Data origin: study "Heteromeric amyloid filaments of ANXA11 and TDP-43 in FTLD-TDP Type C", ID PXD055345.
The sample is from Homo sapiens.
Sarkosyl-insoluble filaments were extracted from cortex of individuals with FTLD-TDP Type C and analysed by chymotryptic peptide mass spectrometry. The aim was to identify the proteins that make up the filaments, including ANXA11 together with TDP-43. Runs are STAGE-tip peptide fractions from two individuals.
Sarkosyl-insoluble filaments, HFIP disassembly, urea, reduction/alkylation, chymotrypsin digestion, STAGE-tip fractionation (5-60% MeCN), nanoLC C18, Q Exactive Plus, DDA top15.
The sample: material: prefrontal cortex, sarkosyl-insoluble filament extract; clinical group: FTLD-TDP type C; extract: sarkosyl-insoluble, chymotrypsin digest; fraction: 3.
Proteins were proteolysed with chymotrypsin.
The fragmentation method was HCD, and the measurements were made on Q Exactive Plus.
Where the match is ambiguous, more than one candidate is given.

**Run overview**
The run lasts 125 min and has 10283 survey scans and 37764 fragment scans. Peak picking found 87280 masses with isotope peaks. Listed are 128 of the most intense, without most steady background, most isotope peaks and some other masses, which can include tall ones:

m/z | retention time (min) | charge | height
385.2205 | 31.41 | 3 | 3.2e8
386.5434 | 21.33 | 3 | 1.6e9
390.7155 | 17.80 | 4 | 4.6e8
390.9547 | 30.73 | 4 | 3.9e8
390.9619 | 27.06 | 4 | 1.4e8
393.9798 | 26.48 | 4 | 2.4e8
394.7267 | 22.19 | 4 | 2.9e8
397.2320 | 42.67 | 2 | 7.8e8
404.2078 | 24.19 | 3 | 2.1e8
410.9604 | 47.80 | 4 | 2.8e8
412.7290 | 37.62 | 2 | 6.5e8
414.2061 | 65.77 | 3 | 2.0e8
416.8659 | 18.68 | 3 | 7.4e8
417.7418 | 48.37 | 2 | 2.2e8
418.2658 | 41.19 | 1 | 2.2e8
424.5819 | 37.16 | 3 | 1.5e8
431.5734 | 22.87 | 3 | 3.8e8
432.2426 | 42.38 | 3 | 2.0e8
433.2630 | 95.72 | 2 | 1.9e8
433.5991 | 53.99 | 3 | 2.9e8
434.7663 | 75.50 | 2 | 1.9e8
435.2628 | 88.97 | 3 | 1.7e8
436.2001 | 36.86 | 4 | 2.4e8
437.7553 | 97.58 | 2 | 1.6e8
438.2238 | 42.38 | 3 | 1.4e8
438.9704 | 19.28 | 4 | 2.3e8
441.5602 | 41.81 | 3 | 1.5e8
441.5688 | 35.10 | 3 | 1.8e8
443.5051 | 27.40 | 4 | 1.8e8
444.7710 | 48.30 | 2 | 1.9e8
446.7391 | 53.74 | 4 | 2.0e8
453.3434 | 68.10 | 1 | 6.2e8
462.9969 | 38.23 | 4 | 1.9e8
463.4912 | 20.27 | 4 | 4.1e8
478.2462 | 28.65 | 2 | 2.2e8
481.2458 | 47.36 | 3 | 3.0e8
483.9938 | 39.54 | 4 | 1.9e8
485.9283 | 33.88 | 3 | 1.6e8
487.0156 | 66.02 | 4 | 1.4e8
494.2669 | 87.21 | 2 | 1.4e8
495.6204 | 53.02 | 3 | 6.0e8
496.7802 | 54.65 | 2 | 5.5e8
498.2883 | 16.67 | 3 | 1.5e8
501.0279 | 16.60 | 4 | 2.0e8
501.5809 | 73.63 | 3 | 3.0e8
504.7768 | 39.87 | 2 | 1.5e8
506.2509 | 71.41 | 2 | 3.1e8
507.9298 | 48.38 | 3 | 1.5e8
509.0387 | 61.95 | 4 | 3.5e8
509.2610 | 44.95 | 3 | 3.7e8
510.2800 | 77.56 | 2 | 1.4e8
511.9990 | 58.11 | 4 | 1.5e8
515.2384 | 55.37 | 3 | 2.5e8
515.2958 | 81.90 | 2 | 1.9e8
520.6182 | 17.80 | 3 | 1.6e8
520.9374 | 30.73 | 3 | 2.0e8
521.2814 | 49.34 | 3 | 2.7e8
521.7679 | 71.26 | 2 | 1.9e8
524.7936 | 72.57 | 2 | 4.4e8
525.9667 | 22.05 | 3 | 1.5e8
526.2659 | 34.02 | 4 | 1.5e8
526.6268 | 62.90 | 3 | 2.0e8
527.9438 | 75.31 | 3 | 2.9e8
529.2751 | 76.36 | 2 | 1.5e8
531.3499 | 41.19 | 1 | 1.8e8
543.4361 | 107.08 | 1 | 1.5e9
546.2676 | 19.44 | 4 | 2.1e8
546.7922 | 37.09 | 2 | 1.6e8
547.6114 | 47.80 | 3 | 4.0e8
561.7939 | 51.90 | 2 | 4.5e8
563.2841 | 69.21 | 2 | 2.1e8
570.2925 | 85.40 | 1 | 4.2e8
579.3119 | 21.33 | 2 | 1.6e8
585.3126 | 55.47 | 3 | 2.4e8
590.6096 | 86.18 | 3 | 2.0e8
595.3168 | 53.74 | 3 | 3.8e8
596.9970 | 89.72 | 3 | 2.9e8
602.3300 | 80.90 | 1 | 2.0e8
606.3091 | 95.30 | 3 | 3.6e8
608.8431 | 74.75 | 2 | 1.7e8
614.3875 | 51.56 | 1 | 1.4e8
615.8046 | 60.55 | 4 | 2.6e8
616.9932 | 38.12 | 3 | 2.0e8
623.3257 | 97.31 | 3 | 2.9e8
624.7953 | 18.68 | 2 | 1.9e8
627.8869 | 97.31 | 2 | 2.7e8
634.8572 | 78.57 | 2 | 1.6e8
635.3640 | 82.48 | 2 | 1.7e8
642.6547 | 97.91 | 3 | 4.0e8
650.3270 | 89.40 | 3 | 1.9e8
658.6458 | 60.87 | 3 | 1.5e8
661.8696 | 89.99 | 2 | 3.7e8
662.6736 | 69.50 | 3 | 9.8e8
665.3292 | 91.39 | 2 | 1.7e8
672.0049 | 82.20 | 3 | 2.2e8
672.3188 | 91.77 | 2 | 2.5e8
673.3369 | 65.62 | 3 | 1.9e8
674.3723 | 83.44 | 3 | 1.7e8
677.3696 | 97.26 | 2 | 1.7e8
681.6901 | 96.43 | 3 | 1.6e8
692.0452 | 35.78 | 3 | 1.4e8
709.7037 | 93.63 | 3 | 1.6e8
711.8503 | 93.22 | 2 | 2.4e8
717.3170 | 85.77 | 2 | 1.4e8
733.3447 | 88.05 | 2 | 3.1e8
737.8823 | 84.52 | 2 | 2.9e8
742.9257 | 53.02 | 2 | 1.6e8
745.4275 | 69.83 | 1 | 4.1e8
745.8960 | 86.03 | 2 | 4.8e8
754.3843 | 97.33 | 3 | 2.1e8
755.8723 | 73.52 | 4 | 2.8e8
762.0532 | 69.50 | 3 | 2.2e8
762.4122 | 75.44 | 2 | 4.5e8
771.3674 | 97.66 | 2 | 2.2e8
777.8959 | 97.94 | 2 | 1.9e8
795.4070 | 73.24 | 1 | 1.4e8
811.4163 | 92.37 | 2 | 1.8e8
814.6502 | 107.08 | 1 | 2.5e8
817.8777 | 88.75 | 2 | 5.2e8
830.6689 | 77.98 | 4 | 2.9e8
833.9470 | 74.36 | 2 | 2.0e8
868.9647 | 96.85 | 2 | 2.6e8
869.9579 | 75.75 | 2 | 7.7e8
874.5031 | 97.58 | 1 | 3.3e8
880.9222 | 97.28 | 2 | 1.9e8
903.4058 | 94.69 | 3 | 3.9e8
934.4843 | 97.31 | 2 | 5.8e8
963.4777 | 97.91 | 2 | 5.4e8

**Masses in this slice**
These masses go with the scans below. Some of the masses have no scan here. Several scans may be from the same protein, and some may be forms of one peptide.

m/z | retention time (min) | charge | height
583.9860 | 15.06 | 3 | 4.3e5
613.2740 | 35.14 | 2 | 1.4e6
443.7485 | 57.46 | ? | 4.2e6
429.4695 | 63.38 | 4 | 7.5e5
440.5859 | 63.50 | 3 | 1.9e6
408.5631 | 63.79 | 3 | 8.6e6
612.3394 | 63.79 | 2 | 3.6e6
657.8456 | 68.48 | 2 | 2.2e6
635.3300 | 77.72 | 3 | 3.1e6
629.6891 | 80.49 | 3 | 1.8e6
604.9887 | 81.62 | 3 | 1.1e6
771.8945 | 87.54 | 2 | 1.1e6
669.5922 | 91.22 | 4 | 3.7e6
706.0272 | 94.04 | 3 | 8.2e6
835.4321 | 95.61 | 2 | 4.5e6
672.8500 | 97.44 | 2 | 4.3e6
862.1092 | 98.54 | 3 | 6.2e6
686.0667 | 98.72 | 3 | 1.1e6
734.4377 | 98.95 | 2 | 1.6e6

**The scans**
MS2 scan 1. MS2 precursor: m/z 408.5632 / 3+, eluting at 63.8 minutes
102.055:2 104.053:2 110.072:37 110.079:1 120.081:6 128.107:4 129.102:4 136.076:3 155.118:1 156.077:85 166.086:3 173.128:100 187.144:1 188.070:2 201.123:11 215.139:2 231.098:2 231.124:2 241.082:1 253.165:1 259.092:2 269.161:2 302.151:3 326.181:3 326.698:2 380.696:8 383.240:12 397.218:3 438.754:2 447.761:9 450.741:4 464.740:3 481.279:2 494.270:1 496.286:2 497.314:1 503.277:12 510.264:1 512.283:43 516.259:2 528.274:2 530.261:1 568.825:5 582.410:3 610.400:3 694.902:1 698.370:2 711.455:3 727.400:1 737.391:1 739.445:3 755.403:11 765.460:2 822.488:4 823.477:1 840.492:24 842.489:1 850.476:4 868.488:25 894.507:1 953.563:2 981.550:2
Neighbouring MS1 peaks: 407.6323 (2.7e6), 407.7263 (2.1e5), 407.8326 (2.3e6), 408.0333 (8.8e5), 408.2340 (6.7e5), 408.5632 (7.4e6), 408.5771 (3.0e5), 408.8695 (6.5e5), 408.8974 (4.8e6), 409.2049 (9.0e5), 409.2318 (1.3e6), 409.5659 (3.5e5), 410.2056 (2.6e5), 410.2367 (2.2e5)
Interpreted peaks:
156.08,y1 +H
269.16,y2 +I
326.18,y3 +G
397.22,y4 +A
496.29,y5 +V
326.70,y6^2+ +R
383.24,y7^2+ +L
894.51,y8 +E
447.76,y8^2+
512.28,y9^2+ +E
568.83,y10^2+ +L
201.12,b2 +SL
438.75,y8-18^2+
503.28,y9-18^2+
173.13,a2
231.10,internal-EE-28
241.08,internal-EE-18
259.09,internal-EE
528.27,internal-EELR
102.06,Imm-E
110.07,Imm-H
Likeliest peptide: SLEELRVAGIH [high]

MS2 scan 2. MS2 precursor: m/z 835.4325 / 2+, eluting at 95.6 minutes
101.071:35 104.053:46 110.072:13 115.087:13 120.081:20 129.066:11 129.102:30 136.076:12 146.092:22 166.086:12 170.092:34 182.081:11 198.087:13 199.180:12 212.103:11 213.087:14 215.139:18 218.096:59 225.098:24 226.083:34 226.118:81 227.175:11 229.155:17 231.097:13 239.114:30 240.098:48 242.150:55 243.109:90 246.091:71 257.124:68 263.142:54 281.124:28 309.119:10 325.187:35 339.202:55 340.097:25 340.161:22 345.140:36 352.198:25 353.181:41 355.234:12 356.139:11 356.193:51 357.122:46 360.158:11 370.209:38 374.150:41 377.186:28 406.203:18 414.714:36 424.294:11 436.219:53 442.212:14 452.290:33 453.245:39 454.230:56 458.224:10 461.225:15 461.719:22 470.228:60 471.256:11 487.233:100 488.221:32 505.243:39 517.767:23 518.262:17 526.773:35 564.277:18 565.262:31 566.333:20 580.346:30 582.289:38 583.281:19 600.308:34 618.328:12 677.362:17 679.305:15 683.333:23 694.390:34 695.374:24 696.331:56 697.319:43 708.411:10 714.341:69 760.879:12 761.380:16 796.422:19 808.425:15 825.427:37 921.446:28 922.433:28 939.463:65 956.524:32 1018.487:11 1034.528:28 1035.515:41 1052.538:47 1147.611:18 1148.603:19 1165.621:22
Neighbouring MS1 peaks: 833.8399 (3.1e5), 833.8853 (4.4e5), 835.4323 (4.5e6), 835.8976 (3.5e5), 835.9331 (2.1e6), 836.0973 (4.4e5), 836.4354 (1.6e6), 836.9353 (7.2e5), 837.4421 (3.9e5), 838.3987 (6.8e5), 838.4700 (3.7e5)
Interpreted peaks:
263.14,y2 +ML
377.19,y3 +N
505.24,y4 +Q
618.33,y5 +I
956.52,y8 +PQL
257.12,b2 +QQ
370.21,b3 +I
471.26,b4 +T
714.34,b6 +EN
1052.54,b9 +PQL
1165.62,b10 +I
360.16,y3-17
487.23,y4-18
488.22,y4-17
239.11,b2-18
240.10,b2-17
352.20,b3-18
353.18,b3-17
453.25,b4-18
454.23,b4-17
582.29,b5-18
696.33,b6-18
697.32,b6-17
921.45,b8-18
922.43,b8-17
1034.53,b9-18
1035.52,b9-17
1147.61,b10-18
1148.60,b10-17
101.07,a1
339.20,internal-PQL
340.16,internal-NPQ
345.14,internal-TEN
355.23,internal-QLI
356.19,internal-IQN
374.15,internal-QNM
452.29,internal-PQLI
458.22,internal-ITEN
580.35,internal-PQLIQ
694.39,internal-PQLIQN
104.05,Imm-M
Likeliest peptide: QQITENPQLIQNML [high]

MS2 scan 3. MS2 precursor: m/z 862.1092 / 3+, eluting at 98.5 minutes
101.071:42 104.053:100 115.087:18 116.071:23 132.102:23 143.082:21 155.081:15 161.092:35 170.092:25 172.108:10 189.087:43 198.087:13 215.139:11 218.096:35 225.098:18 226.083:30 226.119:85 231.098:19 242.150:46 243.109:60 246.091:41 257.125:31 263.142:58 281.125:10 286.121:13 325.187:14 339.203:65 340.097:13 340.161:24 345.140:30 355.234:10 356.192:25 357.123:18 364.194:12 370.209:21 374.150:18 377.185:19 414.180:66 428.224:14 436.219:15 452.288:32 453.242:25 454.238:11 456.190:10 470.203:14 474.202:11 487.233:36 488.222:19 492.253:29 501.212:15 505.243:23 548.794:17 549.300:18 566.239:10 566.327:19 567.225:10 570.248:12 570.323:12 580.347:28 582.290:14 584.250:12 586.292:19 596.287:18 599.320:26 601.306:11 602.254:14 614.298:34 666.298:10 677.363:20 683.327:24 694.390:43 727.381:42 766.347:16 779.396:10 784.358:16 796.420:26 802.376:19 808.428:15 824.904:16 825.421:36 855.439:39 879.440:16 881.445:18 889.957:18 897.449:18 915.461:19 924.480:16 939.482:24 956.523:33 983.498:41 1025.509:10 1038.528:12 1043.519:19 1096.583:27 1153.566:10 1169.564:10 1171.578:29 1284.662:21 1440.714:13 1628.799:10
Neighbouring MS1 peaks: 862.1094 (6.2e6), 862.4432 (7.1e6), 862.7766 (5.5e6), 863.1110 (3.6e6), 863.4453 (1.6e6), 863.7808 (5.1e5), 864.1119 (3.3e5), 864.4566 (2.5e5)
Relative to scan 2, this peptide measures about 914.46 Da heavier. Shared peaks include that scan's y2, y3, y4 and y8. Shifted by that mass: that scan's b2 to 1171.58 (b11 here), b3 to 1284.66 (b12 here), b6 to 1628.80 (b15 here).
Interpreted peaks:
132.10,y1 +L
263.14,y2 +M
377.19,y3 +N
505.24,y4 +Q
956.52,y8
189.09,b2 +ST
474.20,b5 +PGM
802.38,b8 +QSL
915.46,b9 +L
1043.52,b10 +Q
1171.58,b11 +Q
1284.66,b12 +I
1628.80,b15 +TEN
487.23,y4-18
488.22,y4-17
601.31,y5-17
456.19,b5-18
584.25,b6-18
784.36,b8-18
897.45,b9-18
1025.51,b10-18
1153.57,b11-18
161.09,a2
286.12,internal-PGM
339.20,internal-PQL
340.16,internal-NPQ
345.14,internal-TEN
355.23,internal-LLQ
356.19,internal-IQN
370.21,internal-LQQ
374.15,internal-QNM
414.18,internal-PGMQ
452.29,internal-PQLI
453.24,internal-NPQL
501.21,internal-PGMQS
580.35,internal-PQLIQ
614.30,internal-PGMQSL
694.39,internal-PQLIQN
101.07,Imm-Q
104.05,Imm-M
Likeliest peptide: STPGMQSLLQQITENPQLIQNML [high]

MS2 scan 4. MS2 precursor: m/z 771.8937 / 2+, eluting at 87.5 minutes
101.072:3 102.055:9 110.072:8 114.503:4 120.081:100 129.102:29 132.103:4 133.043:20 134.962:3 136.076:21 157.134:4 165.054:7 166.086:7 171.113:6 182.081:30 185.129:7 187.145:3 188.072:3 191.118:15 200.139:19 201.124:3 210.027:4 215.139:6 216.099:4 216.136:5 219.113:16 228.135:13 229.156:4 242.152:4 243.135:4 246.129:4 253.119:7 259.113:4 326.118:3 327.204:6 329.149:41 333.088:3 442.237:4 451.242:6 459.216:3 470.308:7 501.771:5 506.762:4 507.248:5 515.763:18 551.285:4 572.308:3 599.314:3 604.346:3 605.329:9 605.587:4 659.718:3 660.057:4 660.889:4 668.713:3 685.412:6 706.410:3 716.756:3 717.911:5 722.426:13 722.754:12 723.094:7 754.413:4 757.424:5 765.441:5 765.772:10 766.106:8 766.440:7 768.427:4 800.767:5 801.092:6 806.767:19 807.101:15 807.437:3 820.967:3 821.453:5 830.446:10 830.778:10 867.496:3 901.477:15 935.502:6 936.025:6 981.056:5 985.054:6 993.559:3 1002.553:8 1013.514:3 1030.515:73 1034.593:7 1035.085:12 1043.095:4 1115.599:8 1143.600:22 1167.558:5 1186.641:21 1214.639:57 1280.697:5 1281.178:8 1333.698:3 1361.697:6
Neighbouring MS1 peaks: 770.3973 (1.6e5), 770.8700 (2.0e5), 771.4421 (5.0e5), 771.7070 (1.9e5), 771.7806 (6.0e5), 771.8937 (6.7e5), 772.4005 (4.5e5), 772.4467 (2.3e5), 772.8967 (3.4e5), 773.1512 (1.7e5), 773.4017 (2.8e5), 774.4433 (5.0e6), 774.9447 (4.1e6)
Interpreted peaks:
182.08,y1 +Y
329.15,y2 +F
470.31,b4
901.48,b8
451.24,b8^2+
1030.52,b9 +E
515.76,b9^2+
1143.60,b10 +I
572.31,b10^2+
1214.64,b11 +A
1361.70,b12 +F
754.41,b7-18
442.24,b8-18^2+
506.76,b9-18^2+
507.25,b9-17^2+
599.31,b11-17^2+
1115.60,a10
1186.64,a11
157.13,internal-IA-28
185.13,internal-IA
187.15,internal-IT-28
191.12,internal-AF-28
215.14,internal-IT
216.10,internal-TN
219.11,internal-AF
243.14,internal-EI
102.06,Imm-E
120.08,Imm-F
136.08,Imm-Y
Likeliest peptide: SRLITNSEEIAFY [high]

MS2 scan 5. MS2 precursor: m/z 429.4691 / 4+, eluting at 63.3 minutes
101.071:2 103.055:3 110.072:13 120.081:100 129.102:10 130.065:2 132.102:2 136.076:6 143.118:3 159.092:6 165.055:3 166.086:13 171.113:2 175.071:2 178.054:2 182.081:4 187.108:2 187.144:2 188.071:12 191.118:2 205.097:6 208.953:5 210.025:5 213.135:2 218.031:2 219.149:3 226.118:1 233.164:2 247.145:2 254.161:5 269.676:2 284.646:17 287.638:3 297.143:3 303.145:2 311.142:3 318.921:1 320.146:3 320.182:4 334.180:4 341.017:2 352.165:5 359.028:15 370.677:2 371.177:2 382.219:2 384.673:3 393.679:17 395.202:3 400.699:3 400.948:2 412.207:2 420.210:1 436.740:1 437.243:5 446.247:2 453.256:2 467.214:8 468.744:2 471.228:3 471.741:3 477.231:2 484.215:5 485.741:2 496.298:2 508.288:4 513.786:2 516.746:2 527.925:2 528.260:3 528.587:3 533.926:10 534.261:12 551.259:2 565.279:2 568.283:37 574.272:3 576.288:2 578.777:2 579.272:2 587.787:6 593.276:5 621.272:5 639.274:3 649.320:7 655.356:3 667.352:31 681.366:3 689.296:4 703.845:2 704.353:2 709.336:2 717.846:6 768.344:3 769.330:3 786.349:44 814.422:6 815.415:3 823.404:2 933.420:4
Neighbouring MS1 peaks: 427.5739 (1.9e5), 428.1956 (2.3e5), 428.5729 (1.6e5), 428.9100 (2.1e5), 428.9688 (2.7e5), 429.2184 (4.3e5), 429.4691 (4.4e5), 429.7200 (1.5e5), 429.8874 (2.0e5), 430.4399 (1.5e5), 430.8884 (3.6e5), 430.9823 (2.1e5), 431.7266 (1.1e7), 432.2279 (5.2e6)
Interpreted peaks:
166.09,y1 +F
303.15,y2 +H
574.27,y4 +RD
287.64,y4^2+
689.30,y5 +D
786.35,y6 +P
393.68,y6^2+
933.42,y7 +F
467.21,y7^2+
516.75,y8^2+ +V
533.93,y13^3+
400.70,y13^4+
681.37,b6
768.34,y6-18
769.33,y6-17
384.67,y6-18^2+
382.22,internal-PRQ
453.26,internal-PRQA
471.23,internal-RQAD
484.22,internal-PDRD
568.28,internal-PRQAD
621.27,internal-PDRDH
667.35,internal-PRQADV
101.07,Imm-Q
110.07,Imm-H
120.08,Imm-F
400.95,y13^4+ 13C
534.26,y13^3+ 13C
Likeliest peptide: LPRQADVFPDRDHF via the M+2 peak [high]

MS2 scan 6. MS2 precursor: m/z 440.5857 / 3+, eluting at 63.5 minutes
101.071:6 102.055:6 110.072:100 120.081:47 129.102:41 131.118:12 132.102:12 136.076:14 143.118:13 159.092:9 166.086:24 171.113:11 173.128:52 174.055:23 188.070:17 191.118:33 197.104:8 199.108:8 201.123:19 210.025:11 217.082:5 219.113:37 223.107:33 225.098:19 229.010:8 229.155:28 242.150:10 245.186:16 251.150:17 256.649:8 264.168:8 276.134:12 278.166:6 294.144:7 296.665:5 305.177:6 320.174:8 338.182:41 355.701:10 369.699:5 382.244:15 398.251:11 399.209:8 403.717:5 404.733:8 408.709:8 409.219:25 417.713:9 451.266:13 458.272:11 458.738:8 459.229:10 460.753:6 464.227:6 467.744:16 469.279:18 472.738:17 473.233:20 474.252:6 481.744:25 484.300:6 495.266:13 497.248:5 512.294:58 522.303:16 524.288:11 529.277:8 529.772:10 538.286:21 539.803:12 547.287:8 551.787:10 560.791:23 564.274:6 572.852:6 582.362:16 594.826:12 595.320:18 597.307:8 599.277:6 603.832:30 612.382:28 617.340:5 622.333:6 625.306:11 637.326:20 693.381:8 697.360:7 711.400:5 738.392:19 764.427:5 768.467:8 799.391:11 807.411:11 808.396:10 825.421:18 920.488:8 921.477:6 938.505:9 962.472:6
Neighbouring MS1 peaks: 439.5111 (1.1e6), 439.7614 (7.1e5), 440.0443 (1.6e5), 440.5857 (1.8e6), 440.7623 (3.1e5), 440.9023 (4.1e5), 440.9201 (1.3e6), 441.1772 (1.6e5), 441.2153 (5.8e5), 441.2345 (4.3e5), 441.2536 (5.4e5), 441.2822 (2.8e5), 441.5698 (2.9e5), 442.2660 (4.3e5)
Interpreted peaks:
132.10,y1 +L
245.19,y2 +L
382.24,y3 +H
469.28,y4 +S
582.36,y5 +I
711.40,y6 +E
404.73,y7^2+ +P
539.80,y9^2+ +RN
603.83,y10^2+ +Q
242.15,b2 +IQ
398.25,b3 +R
512.29,b4 +N
256.65,b4^2+
305.18,b5^2+ +P
738.39,b6 +E
369.70,b6^2+
938.51,b8 +IS
538.29,b9^2+ +H
594.83,b10^2+ +L
451.27,y4-18
595.32,y10-17^2+
191.12,b3-17^2+
495.27,b4-17
296.67,b5-17^2+
920.49,b8-18
921.48,b8-17
460.75,b8-18^2+
529.28,b9-18^2+
529.77,b9-17^2+
484.30,a4
320.17,internal-ISH-18
338.18,internal-ISH
399.21,internal-QRN
497.25,internal-RNPE
564.27,internal-PEISH
101.07,Imm-Q
102.06,Imm-E
110.07,Imm-H
Likeliest peptide: IQRNPEISHLL [high]

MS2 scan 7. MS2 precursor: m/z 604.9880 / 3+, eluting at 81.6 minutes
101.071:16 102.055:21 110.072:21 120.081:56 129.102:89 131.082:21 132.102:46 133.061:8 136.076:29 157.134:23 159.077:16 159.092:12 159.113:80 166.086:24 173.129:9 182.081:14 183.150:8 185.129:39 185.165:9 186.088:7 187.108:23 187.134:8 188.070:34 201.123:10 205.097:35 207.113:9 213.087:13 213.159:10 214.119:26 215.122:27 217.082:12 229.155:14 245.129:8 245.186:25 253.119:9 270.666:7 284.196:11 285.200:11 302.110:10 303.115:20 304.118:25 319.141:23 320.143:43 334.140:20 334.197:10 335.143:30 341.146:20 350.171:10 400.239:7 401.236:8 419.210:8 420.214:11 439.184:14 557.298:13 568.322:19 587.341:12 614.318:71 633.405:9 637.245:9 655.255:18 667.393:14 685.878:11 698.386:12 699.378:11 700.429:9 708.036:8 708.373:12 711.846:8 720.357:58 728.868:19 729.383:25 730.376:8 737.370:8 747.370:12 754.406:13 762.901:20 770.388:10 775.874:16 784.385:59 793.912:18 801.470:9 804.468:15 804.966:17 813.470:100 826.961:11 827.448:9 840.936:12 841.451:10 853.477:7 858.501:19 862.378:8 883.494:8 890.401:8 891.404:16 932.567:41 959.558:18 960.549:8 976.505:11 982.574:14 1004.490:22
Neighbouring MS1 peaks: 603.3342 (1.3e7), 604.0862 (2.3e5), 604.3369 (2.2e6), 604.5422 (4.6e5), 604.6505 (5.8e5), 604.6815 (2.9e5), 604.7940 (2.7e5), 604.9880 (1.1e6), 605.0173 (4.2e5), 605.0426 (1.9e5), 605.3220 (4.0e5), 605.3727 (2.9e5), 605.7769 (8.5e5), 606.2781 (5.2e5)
Interpreted peaks:
132.10,y1 +L
245.19,y2 +L
699.38,y6
883.49,y8 +IA
557.30,b10^2+
614.32,b11^2+ +N
720.36,b13^2+ +PD
784.39,b14^2+ +Q
840.94,b15^2+ +L
568.32,y10-18^2+
711.85,b13-17^2+
775.87,b14-17^2+
101.07,Imm-Q
Likeliest peptide: KMGNLDNRIANPDQLL via the M+1 peak [fairly high]

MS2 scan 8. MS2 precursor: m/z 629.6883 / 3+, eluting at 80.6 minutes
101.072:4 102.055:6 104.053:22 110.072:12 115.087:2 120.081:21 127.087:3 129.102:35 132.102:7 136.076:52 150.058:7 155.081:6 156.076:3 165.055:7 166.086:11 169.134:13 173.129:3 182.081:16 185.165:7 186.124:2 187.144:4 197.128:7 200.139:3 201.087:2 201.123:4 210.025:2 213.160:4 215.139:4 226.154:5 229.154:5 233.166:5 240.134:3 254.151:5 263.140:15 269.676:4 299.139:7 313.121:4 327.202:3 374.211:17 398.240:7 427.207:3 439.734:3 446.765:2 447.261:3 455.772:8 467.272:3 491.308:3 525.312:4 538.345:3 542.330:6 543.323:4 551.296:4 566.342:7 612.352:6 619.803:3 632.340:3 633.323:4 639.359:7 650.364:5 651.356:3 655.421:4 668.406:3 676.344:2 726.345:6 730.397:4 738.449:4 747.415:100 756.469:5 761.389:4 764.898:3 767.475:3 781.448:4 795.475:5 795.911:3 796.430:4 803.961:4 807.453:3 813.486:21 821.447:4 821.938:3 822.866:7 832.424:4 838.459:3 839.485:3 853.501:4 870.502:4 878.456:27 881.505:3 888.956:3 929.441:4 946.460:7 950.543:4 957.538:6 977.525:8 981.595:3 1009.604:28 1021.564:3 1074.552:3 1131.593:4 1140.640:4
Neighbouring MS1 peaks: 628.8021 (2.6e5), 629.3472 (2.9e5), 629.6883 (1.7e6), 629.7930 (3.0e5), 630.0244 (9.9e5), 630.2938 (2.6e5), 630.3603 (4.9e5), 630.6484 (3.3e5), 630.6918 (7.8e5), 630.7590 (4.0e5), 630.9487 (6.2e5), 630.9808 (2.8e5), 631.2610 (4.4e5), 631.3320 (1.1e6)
Interpreted peaks:
182.08,y1 +Y
551.30,y4 +RNV
650.36,y5 +V
747.42,y6 +P
374.21,y6^2+
878.46,y7 +M
439.73,y7^2+
977.53,y8 +V
1131.59,y10 +GP
542.33,b5
655.42,b6 +L
756.47,b7 +T
813.49,b8 +G
455.77,b9^2+ +P
1009.60,b10 +V
1140.64,b11 +M
803.96,b15^2+
853.50,b16^2+ +V
263.14,y2-18
730.40,y6-17
525.31,b5-17
738.45,b7-18
795.48,b8-18
398.24,b8-18^2+
446.77,b9-18^2+
447.26,b9-17^2+
127.09,internal-GP-28
155.08,internal-GP
169.13,internal-PV-28
187.14,internal-LT-28
197.13,internal-PV
215.14,internal-LT
254.15,internal-GPV
467.27,internal-PVRN
566.34,internal-PVRNV
101.07,Imm-Q
104.05,Imm-M
136.08,Imm-Y
Likeliest peptide: KLATQLTGPVMPVRNVY [high]

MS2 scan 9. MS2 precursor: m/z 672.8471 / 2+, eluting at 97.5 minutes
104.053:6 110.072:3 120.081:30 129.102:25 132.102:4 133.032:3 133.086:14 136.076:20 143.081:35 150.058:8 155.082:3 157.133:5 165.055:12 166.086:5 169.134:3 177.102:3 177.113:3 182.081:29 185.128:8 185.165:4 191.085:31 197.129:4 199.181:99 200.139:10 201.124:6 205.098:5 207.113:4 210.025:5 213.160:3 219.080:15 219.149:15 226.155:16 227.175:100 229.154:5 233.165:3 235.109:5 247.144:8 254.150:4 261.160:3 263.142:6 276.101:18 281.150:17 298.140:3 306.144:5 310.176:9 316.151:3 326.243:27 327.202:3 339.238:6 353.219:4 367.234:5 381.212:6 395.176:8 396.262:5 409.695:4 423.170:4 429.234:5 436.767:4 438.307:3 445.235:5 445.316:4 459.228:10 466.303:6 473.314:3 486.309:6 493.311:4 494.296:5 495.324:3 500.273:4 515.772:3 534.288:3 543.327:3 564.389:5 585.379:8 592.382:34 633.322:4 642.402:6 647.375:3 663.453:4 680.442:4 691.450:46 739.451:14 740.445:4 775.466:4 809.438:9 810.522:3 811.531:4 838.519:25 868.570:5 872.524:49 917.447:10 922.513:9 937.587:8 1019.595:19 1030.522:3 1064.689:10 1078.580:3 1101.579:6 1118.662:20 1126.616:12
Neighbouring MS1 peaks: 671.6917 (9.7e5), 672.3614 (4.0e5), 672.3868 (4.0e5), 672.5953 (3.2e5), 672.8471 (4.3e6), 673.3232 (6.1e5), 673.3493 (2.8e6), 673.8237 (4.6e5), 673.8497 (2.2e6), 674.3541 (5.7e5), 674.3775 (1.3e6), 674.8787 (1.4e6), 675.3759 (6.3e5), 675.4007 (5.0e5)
Interpreted peaks:
182.08,y1 +Y
310.18,y2 +K
381.21,y3 +A
494.30,y4 +I
809.44,y7 +DSI
922.51,y8 +I
1126.62,y10 +GF
219.08,b2 +SM
276.10,b3 +G
423.17,b4 +F
191.09,a2
395.18,a4
104.05,Imm-M
120.08,Imm-F
136.08,Imm-Y
Likeliest peptide: SMGFIDSIIAKY [high]

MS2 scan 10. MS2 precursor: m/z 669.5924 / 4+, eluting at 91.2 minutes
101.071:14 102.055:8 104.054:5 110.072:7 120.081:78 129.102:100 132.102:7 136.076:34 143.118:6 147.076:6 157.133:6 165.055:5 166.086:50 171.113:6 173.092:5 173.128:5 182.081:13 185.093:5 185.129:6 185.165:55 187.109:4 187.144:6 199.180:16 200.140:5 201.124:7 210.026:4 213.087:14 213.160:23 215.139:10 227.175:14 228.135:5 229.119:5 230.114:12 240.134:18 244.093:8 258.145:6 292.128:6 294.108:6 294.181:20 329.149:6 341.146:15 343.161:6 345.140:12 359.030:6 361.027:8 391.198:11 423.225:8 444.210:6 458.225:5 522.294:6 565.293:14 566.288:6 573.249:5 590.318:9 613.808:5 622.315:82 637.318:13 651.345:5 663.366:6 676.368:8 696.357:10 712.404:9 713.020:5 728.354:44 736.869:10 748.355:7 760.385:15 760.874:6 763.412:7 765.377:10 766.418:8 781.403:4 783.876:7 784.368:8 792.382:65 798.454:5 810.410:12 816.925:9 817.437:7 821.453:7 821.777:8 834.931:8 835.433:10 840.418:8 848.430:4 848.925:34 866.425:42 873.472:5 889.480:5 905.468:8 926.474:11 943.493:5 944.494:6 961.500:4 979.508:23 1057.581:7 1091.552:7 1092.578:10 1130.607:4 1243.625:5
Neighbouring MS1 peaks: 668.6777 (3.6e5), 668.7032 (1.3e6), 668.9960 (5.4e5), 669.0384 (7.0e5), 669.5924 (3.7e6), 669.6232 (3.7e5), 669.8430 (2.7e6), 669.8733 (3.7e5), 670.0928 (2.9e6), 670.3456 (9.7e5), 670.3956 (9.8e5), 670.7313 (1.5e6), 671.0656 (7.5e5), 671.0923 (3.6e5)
Interpreted peaks:
166.09,y1 +F
294.18,y2 +K
423.23,y3 +E
522.29,y4 +V
637.32,y5 +D
765.38,y6 +Q
866.43,y7 +T
979.51,y8 +L
565.29,b10^2+
1243.63,b11 +N
622.32,b11^2+
728.35,b13^2+ +PD
792.38,b14^2+ +Q
848.93,b15^2+ +L
566.29,b15^3+
905.47,b16^2+ +L
748.36,y6-17
961.50,y8-18
613.81,b11-17^2+
783.88,b14-17^2+
840.42,b15-17^2+
157.13,internal-IA-28
185.09,internal-PD-28
185.13,internal-IA
187.14,internal-LT-28
199.18,internal-LL-28
200.14,internal-NL-28
201.12,internal-LD-28
213.09,internal-PD
215.14,internal-LT
227.18,internal-LL
228.14,internal-NL
229.12,internal-LD
230.11,internal-TQ
240.13,internal-EK-18
244.09,internal-DQ
258.15,internal-EK
341.15,internal-PDQ
343.16,internal-NLD
345.14,internal-TQD
444.21,internal-TQDV
458.23,internal-LTQD
101.07,Imm-Q
102.06,Imm-E
104.05,Imm-M
120.08,Imm-F
Likeliest peptide: KM(ox)GNLDNRIANPDQLLTQDVEKF [high]

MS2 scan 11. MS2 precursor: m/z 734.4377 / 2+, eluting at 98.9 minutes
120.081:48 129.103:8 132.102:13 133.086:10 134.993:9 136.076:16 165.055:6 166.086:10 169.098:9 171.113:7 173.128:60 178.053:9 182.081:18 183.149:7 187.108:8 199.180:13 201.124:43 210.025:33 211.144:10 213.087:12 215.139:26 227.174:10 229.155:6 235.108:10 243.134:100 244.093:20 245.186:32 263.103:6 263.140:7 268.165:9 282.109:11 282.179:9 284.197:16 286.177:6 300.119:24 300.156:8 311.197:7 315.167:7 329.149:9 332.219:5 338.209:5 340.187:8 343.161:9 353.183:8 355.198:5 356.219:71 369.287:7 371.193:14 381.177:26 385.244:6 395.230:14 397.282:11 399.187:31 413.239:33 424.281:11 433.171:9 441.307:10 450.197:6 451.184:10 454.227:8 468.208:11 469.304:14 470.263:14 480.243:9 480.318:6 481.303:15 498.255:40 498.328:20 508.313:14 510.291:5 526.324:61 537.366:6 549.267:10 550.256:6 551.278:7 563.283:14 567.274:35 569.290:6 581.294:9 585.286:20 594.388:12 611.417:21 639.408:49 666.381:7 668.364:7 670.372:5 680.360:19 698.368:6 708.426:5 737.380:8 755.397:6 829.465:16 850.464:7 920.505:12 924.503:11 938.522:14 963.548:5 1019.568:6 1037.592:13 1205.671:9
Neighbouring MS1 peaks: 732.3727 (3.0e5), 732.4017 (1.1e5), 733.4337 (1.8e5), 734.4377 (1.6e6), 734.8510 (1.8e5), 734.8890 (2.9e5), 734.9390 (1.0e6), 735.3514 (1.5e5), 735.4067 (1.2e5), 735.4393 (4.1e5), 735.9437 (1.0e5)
Interpreted peaks:
132.10,y1 +L
245.19,y2 +I
332.22,y3 +S
829.47,y8
243.13,b2 +LE
356.22,b3 +L
469.30,b4 +I
526.32,b5 +G
639.41,b6 +L
938.52,b9 +PDS
1037.59,b10 +V
227.17,y2-18
338.21,b3-18
508.31,b5-18
920.51,b9-18
1205.67,b12-18
215.14,a2
441.31,a4
498.33,a5
611.42,a6
268.17,internal-GLP
282.11,internal-PDS-18
284.20,internal-LIG
286.18,internal-SVV
300.12,internal-PDS
397.28,internal-LIGL
399.19,internal-PDSV
413.24,internal-ELIG
498.26,internal-PDSVV
585.29,internal-PDSVVS
Likeliest peptide: LELIGLPDSVVSIL [high]

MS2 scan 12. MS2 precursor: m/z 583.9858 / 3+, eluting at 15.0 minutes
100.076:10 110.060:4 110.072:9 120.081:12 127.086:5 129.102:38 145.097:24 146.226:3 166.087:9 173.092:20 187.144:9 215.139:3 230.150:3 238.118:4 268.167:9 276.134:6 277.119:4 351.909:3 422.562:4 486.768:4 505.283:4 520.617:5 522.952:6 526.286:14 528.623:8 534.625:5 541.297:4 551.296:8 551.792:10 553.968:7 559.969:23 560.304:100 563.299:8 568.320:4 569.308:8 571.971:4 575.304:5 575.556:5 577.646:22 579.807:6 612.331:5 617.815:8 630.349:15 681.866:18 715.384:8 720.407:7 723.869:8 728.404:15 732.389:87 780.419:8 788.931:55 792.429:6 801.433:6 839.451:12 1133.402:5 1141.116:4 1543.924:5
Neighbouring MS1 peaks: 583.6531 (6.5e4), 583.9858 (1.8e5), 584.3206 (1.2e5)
Interpreted peaks:
166.09,y1 +F
560.30,y9^2+
617.82,y10^2+ +D
681.87,y11^2+ +K
732.39,y12^2+ +T
788.93,y13^2+ +I
526.29,y13^3+
839.45,y14^2+ +T
559.97,y14^3+
173.09,b2 +AT
630.35,b6
728.40,b13^2+
792.43,b14^2+ +Q
276.13,y2-18
277.12,y2-17
551.30,y9-18^2+
551.79,y9-17^2+
723.87,y12-17^2+
780.42,y13-17^2+
268.17,b3-18
612.33,b6-18
145.10,a2
577.65,prec-18^3+
187.14,internal-TI-28
215.14,internal-TI
230.15,internal-TK
120.08,Imm-F
Likeliest peptide: ATITKDQRAREGKQF via the M+1 peak [high]

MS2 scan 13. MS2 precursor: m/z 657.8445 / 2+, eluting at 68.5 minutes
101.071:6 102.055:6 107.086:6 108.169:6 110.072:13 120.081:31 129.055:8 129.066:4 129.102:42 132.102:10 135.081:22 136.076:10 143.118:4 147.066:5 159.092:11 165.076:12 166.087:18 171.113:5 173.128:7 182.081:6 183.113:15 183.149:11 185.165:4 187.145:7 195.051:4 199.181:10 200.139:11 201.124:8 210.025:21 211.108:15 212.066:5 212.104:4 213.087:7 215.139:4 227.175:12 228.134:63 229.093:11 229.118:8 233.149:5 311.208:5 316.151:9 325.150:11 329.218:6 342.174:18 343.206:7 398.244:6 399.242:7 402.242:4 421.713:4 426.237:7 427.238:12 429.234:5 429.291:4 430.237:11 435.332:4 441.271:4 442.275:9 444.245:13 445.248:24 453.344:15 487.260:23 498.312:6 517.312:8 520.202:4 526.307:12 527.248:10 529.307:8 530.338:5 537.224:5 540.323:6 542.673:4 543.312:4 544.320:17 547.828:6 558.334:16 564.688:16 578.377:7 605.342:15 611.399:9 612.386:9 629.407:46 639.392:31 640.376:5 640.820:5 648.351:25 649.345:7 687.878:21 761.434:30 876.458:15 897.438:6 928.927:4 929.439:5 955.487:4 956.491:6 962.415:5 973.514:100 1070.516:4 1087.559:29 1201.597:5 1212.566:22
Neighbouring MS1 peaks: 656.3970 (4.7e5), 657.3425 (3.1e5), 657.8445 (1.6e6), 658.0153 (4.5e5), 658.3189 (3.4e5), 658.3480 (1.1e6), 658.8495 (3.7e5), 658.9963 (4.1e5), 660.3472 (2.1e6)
Interpreted peaks:
132.10,y1 +L
233.15,y2 +T
517.31,y4 +RQ
648.35,y5 +M
761.43,y6 +I
876.46,y7 +D
973.51,y8 +P
487.26,y8^2+
1087.56,y9 +N
1201.60,y10 +N
228.13,b2 +LN
342.17,b3 +N
215.14,y2-18
956.49,y8-17
211.11,b2-17
325.15,b3-17
200.14,a2
101.07,Imm-Q
Likeliest peptide: LNNPDIMRQTL [high]

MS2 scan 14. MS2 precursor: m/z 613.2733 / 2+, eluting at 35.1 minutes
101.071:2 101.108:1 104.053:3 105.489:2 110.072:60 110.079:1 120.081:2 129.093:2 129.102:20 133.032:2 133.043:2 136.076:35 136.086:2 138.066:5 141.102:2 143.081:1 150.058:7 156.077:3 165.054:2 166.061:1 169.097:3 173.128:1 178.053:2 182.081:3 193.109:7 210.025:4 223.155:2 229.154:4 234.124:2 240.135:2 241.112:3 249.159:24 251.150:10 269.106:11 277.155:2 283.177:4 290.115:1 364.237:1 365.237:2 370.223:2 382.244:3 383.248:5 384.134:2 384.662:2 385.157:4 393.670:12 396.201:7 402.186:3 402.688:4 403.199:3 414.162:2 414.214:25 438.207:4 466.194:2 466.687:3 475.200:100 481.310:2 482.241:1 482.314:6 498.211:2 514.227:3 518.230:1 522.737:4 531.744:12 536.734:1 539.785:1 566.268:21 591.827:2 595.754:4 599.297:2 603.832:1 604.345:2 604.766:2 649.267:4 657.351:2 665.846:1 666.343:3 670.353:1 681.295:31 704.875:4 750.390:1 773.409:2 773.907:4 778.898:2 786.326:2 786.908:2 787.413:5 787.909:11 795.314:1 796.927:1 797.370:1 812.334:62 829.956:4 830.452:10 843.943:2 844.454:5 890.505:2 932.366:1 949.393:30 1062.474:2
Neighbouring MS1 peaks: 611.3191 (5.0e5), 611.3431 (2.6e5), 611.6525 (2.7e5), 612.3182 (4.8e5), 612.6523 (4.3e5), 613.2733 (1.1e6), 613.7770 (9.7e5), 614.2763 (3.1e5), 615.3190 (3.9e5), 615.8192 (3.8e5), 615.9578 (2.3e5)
Interpreted peaks:
182.08,y1 +Y
566.27,y5
681.30,y6 +D
812.33,y7 +M
949.39,y8 +H
475.20,y8^2+
1062.47,y9 +L
531.74,y9^2+
277.16,b2 +YL
414.21,b3 +H
522.74,b9^2+
795.31,y7-17
932.37,y8-17
466.19,y8-18^2+
466.69,y8-17^2+
396.20,b3-18
514.23,b9-17^2+
249.16,a2
604.77,prec-17^2+
223.16,internal-LH-28
241.11,internal-HM-28
251.15,internal-LH
269.11,internal-HM
384.13,internal-HMD
104.05,Imm-M
110.07,Imm-H
136.08,Imm-Y
Likeliest peptide: YLHMDGRGNY [fairly high]

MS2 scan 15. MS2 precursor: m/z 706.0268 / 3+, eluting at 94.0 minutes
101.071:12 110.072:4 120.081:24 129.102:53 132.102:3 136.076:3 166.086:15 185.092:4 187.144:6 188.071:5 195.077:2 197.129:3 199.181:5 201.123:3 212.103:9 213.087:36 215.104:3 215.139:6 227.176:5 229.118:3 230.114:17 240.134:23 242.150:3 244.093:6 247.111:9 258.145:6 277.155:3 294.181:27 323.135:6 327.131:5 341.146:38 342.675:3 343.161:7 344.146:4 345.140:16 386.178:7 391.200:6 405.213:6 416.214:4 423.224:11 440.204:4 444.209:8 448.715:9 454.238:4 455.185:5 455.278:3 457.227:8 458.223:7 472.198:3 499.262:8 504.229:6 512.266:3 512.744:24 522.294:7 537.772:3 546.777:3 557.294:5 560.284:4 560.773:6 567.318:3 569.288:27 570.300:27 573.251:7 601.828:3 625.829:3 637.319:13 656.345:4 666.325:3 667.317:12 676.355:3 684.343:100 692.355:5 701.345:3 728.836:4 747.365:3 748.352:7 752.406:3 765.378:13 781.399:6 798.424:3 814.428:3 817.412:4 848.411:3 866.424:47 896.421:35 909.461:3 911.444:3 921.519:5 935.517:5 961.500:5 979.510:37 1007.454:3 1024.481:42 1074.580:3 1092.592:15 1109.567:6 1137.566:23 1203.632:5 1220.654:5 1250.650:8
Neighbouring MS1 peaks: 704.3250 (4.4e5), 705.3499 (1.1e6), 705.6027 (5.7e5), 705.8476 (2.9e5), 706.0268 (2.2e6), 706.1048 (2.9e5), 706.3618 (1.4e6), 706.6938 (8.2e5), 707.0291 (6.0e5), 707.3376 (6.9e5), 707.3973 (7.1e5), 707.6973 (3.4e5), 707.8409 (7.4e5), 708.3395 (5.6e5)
Relative to scan 10, this peptide measures about 559.28 Da lighter. The peaks in common include scan 10's y1, y2, y3, y4, y5, y6, y7 and y8. Shifted by that mass, divided by the ion's charge: that scan's b11 to 684.34 (b6 here), b11^2+ to 342.68 (b6^2+ here), b13^2+ to 448.72 (b8^2+ here), b14^2+ to 512.74 (b9^2+ here), b15^2+ to 569.29 (b10^2+ here).
Interpreted peaks:
166.09,y1 +F
294.18,y2 +K
423.22,y3 +E
522.29,y4 +V
637.32,y5 +D
765.38,y6 +Q
866.42,y7 +T
979.51,y8 +L
1092.59,y9 +L
1220.65,y10 +Q
386.18,b3 +DNR
499.26,b4 +I
570.30,b5 +A
684.34,b6 +N
342.68,b6^2+
781.40,b7 +P
391.20,b7^2+
896.42,b8 +D
448.72,b8^2+
1024.48,b9 +Q
512.74,b9^2+
1137.57,b10 +L
569.29,b10^2+
1250.65,b11 +L
625.83,b11^2+
676.36,b12^2+ +T
277.16,y2-17
405.21,y3-18
747.37,y6-18
748.35,y6-17
848.41,y7-18
961.50,y8-18
1074.58,y9-18
1203.63,y10-17
601.83,y10-18^2+
667.32,b6-17
440.20,b8-17^2+
1007.45,b9-17
504.23,b9-17^2+
560.28,b10-18^2+
560.77,b10-17^2+
656.35,a6
1109.57,a10
185.09,internal-PD-28
187.14,internal-LT-28
197.13,internal-LT-18
199.18,internal-LL-28
201.12,internal-VE-28
212.10,internal-NP
213.09,internal-PD
215.10,internal-DV
215.14,internal-LT
227.18,internal-LL
229.12,internal-VE
230.11,internal-TQ
240.13,internal-EK-18
242.15,internal-QL
244.09,internal-DQ
258.15,internal-EK
327.13,internal-NPD
341.15,internal-PDQ
343.16,internal-QDV
344.15,internal-DVE
345.14,internal-TQD
444.21,internal-TQDV
455.19,internal-NPDQ
458.22,internal-LTQD
567.32,internal-PDQLL
101.07,Imm-Q
120.08,Imm-F
Likeliest peptide: DNRIANPDQLLTQDVEKF [high]

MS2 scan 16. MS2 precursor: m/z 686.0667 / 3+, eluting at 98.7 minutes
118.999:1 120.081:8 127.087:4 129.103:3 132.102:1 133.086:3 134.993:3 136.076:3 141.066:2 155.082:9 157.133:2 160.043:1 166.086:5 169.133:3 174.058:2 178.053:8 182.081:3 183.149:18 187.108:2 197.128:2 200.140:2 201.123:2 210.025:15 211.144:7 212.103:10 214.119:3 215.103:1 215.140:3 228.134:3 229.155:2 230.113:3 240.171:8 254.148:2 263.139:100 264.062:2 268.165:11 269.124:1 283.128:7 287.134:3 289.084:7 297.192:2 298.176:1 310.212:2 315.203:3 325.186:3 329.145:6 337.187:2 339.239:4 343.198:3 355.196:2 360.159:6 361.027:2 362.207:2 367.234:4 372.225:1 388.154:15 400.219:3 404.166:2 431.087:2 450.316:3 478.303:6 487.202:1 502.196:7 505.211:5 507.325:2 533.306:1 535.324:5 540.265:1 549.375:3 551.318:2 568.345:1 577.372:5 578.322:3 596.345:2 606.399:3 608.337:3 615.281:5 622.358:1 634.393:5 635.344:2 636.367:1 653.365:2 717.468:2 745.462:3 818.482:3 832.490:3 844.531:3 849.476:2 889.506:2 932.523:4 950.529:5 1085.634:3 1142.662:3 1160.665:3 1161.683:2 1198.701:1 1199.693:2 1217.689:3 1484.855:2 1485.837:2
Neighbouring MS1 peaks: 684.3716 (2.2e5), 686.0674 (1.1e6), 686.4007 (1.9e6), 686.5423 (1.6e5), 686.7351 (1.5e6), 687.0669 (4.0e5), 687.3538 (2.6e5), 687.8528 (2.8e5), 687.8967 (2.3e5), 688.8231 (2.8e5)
Interpreted peaks:
166.09,y1 +F
263.14,y2 +P
362.21,y3 +V
230.11,b3 +GTA
343.20,b4 +I
400.22,b5 +G
596.35,b7 +PV
653.37,b8 +G
849.48,b10 +PV
950.53,b11 +T
1160.67,b13 +PI
1217.69,b14 +G
1484.86,b17 +PIG
141.07,b2-18
212.10,b3-18
325.19,b4-18
635.34,b8-18
932.52,b11-18
1142.66,b13-18
315.20,a4
372.23,a5
568.35,a7
254.15,internal-GPV
268.17,internal-IGP
298.18,internal-PVT
310.21,internal-PIV
355.20,internal-GPVT
367.23,internal-IGPV
478.30,internal-PIGPI
535.32,internal-PIGPIG
551.32,internal-PVGPVT
577.37,internal-PIGPIV
120.08,Imm-F
Likeliest peptide: GTAIGPVGPVTPIGPIGPIVPF [high]

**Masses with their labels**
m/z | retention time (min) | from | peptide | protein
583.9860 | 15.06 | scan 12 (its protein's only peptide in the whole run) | ATITKDQRAREGKQF via the M+1 peak | MCCC2 (rests on one peptide)
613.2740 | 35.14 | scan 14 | YLHMDGRGNY | ABCD3
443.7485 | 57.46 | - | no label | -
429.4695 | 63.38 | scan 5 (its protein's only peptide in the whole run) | LPRQADVFPDRDHF via the M+2 peak | MCCC2 (rests on one peptide)
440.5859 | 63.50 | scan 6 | IQRNPEISHLL | UBQLN2
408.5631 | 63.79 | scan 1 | SLEELRVAGIH | RPL13
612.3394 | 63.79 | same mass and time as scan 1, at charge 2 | SLEELRVAGIH | RPL13
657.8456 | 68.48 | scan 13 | LNNPDIMRQTL | UBQLN2 (or a close relative)
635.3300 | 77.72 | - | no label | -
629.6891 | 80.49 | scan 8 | KLATQLTGPVMPVRNVY | RPL13
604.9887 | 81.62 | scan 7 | KMGNLDNRIANPDQLL via the M+1 peak | ABCD3
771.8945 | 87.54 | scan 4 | SRLITNSEEIAFY | ABCD3
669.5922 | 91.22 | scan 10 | KM(ox)GNLDNRIANPDQLLTQDVEKF | ABCD3
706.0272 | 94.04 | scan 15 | DNRIANPDQLLTQDVEKF | ABCD3
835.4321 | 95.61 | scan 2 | QQITENPQLIQNML | UBQLN2
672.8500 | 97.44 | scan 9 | SMGFIDSIIAKY | ABCD3
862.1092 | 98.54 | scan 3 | STPGMQSLLQQITENPQLIQNML | UBQLN2
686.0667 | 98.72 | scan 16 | GTAIGPVGPVTPIGPIGPIVPF | UBQLN2
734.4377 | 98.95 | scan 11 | LELIGLPDSVVSIL | FAM210A

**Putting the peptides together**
- Scans 1 and 8: 2 peptides of Large ribosomal subunit protein eL13 (RPL13, P26373). These scans cover residues 77-87 and 145-161 of its 211 residues.
- Scans 2, 3, 6, 13 and 16: 5 peptides of Ubiquilin-2 (UBQLN2, Q9UHD9). These scans cover residues 215-235, 365-387 and 486-507 of its 624 residues. 1 of the peptides could also come from a close relative.
- Scans 4, 7, 9, 10, 14 and 15: 6 peptides of ATP-binding cassette sub-family D member 3 (ABCD3, P28288). These scans cover residues 174-196, 270-282, 312-323 and 636-645 of its 659 residues.
- Scans 5 and 12: 2 peptides of Methylcrotonoyl-CoA carboxylase beta chain, mitochondrial (MCCC2, Q9HCC0). These scans cover residues 178-191 and 483-497 of its 563 residues.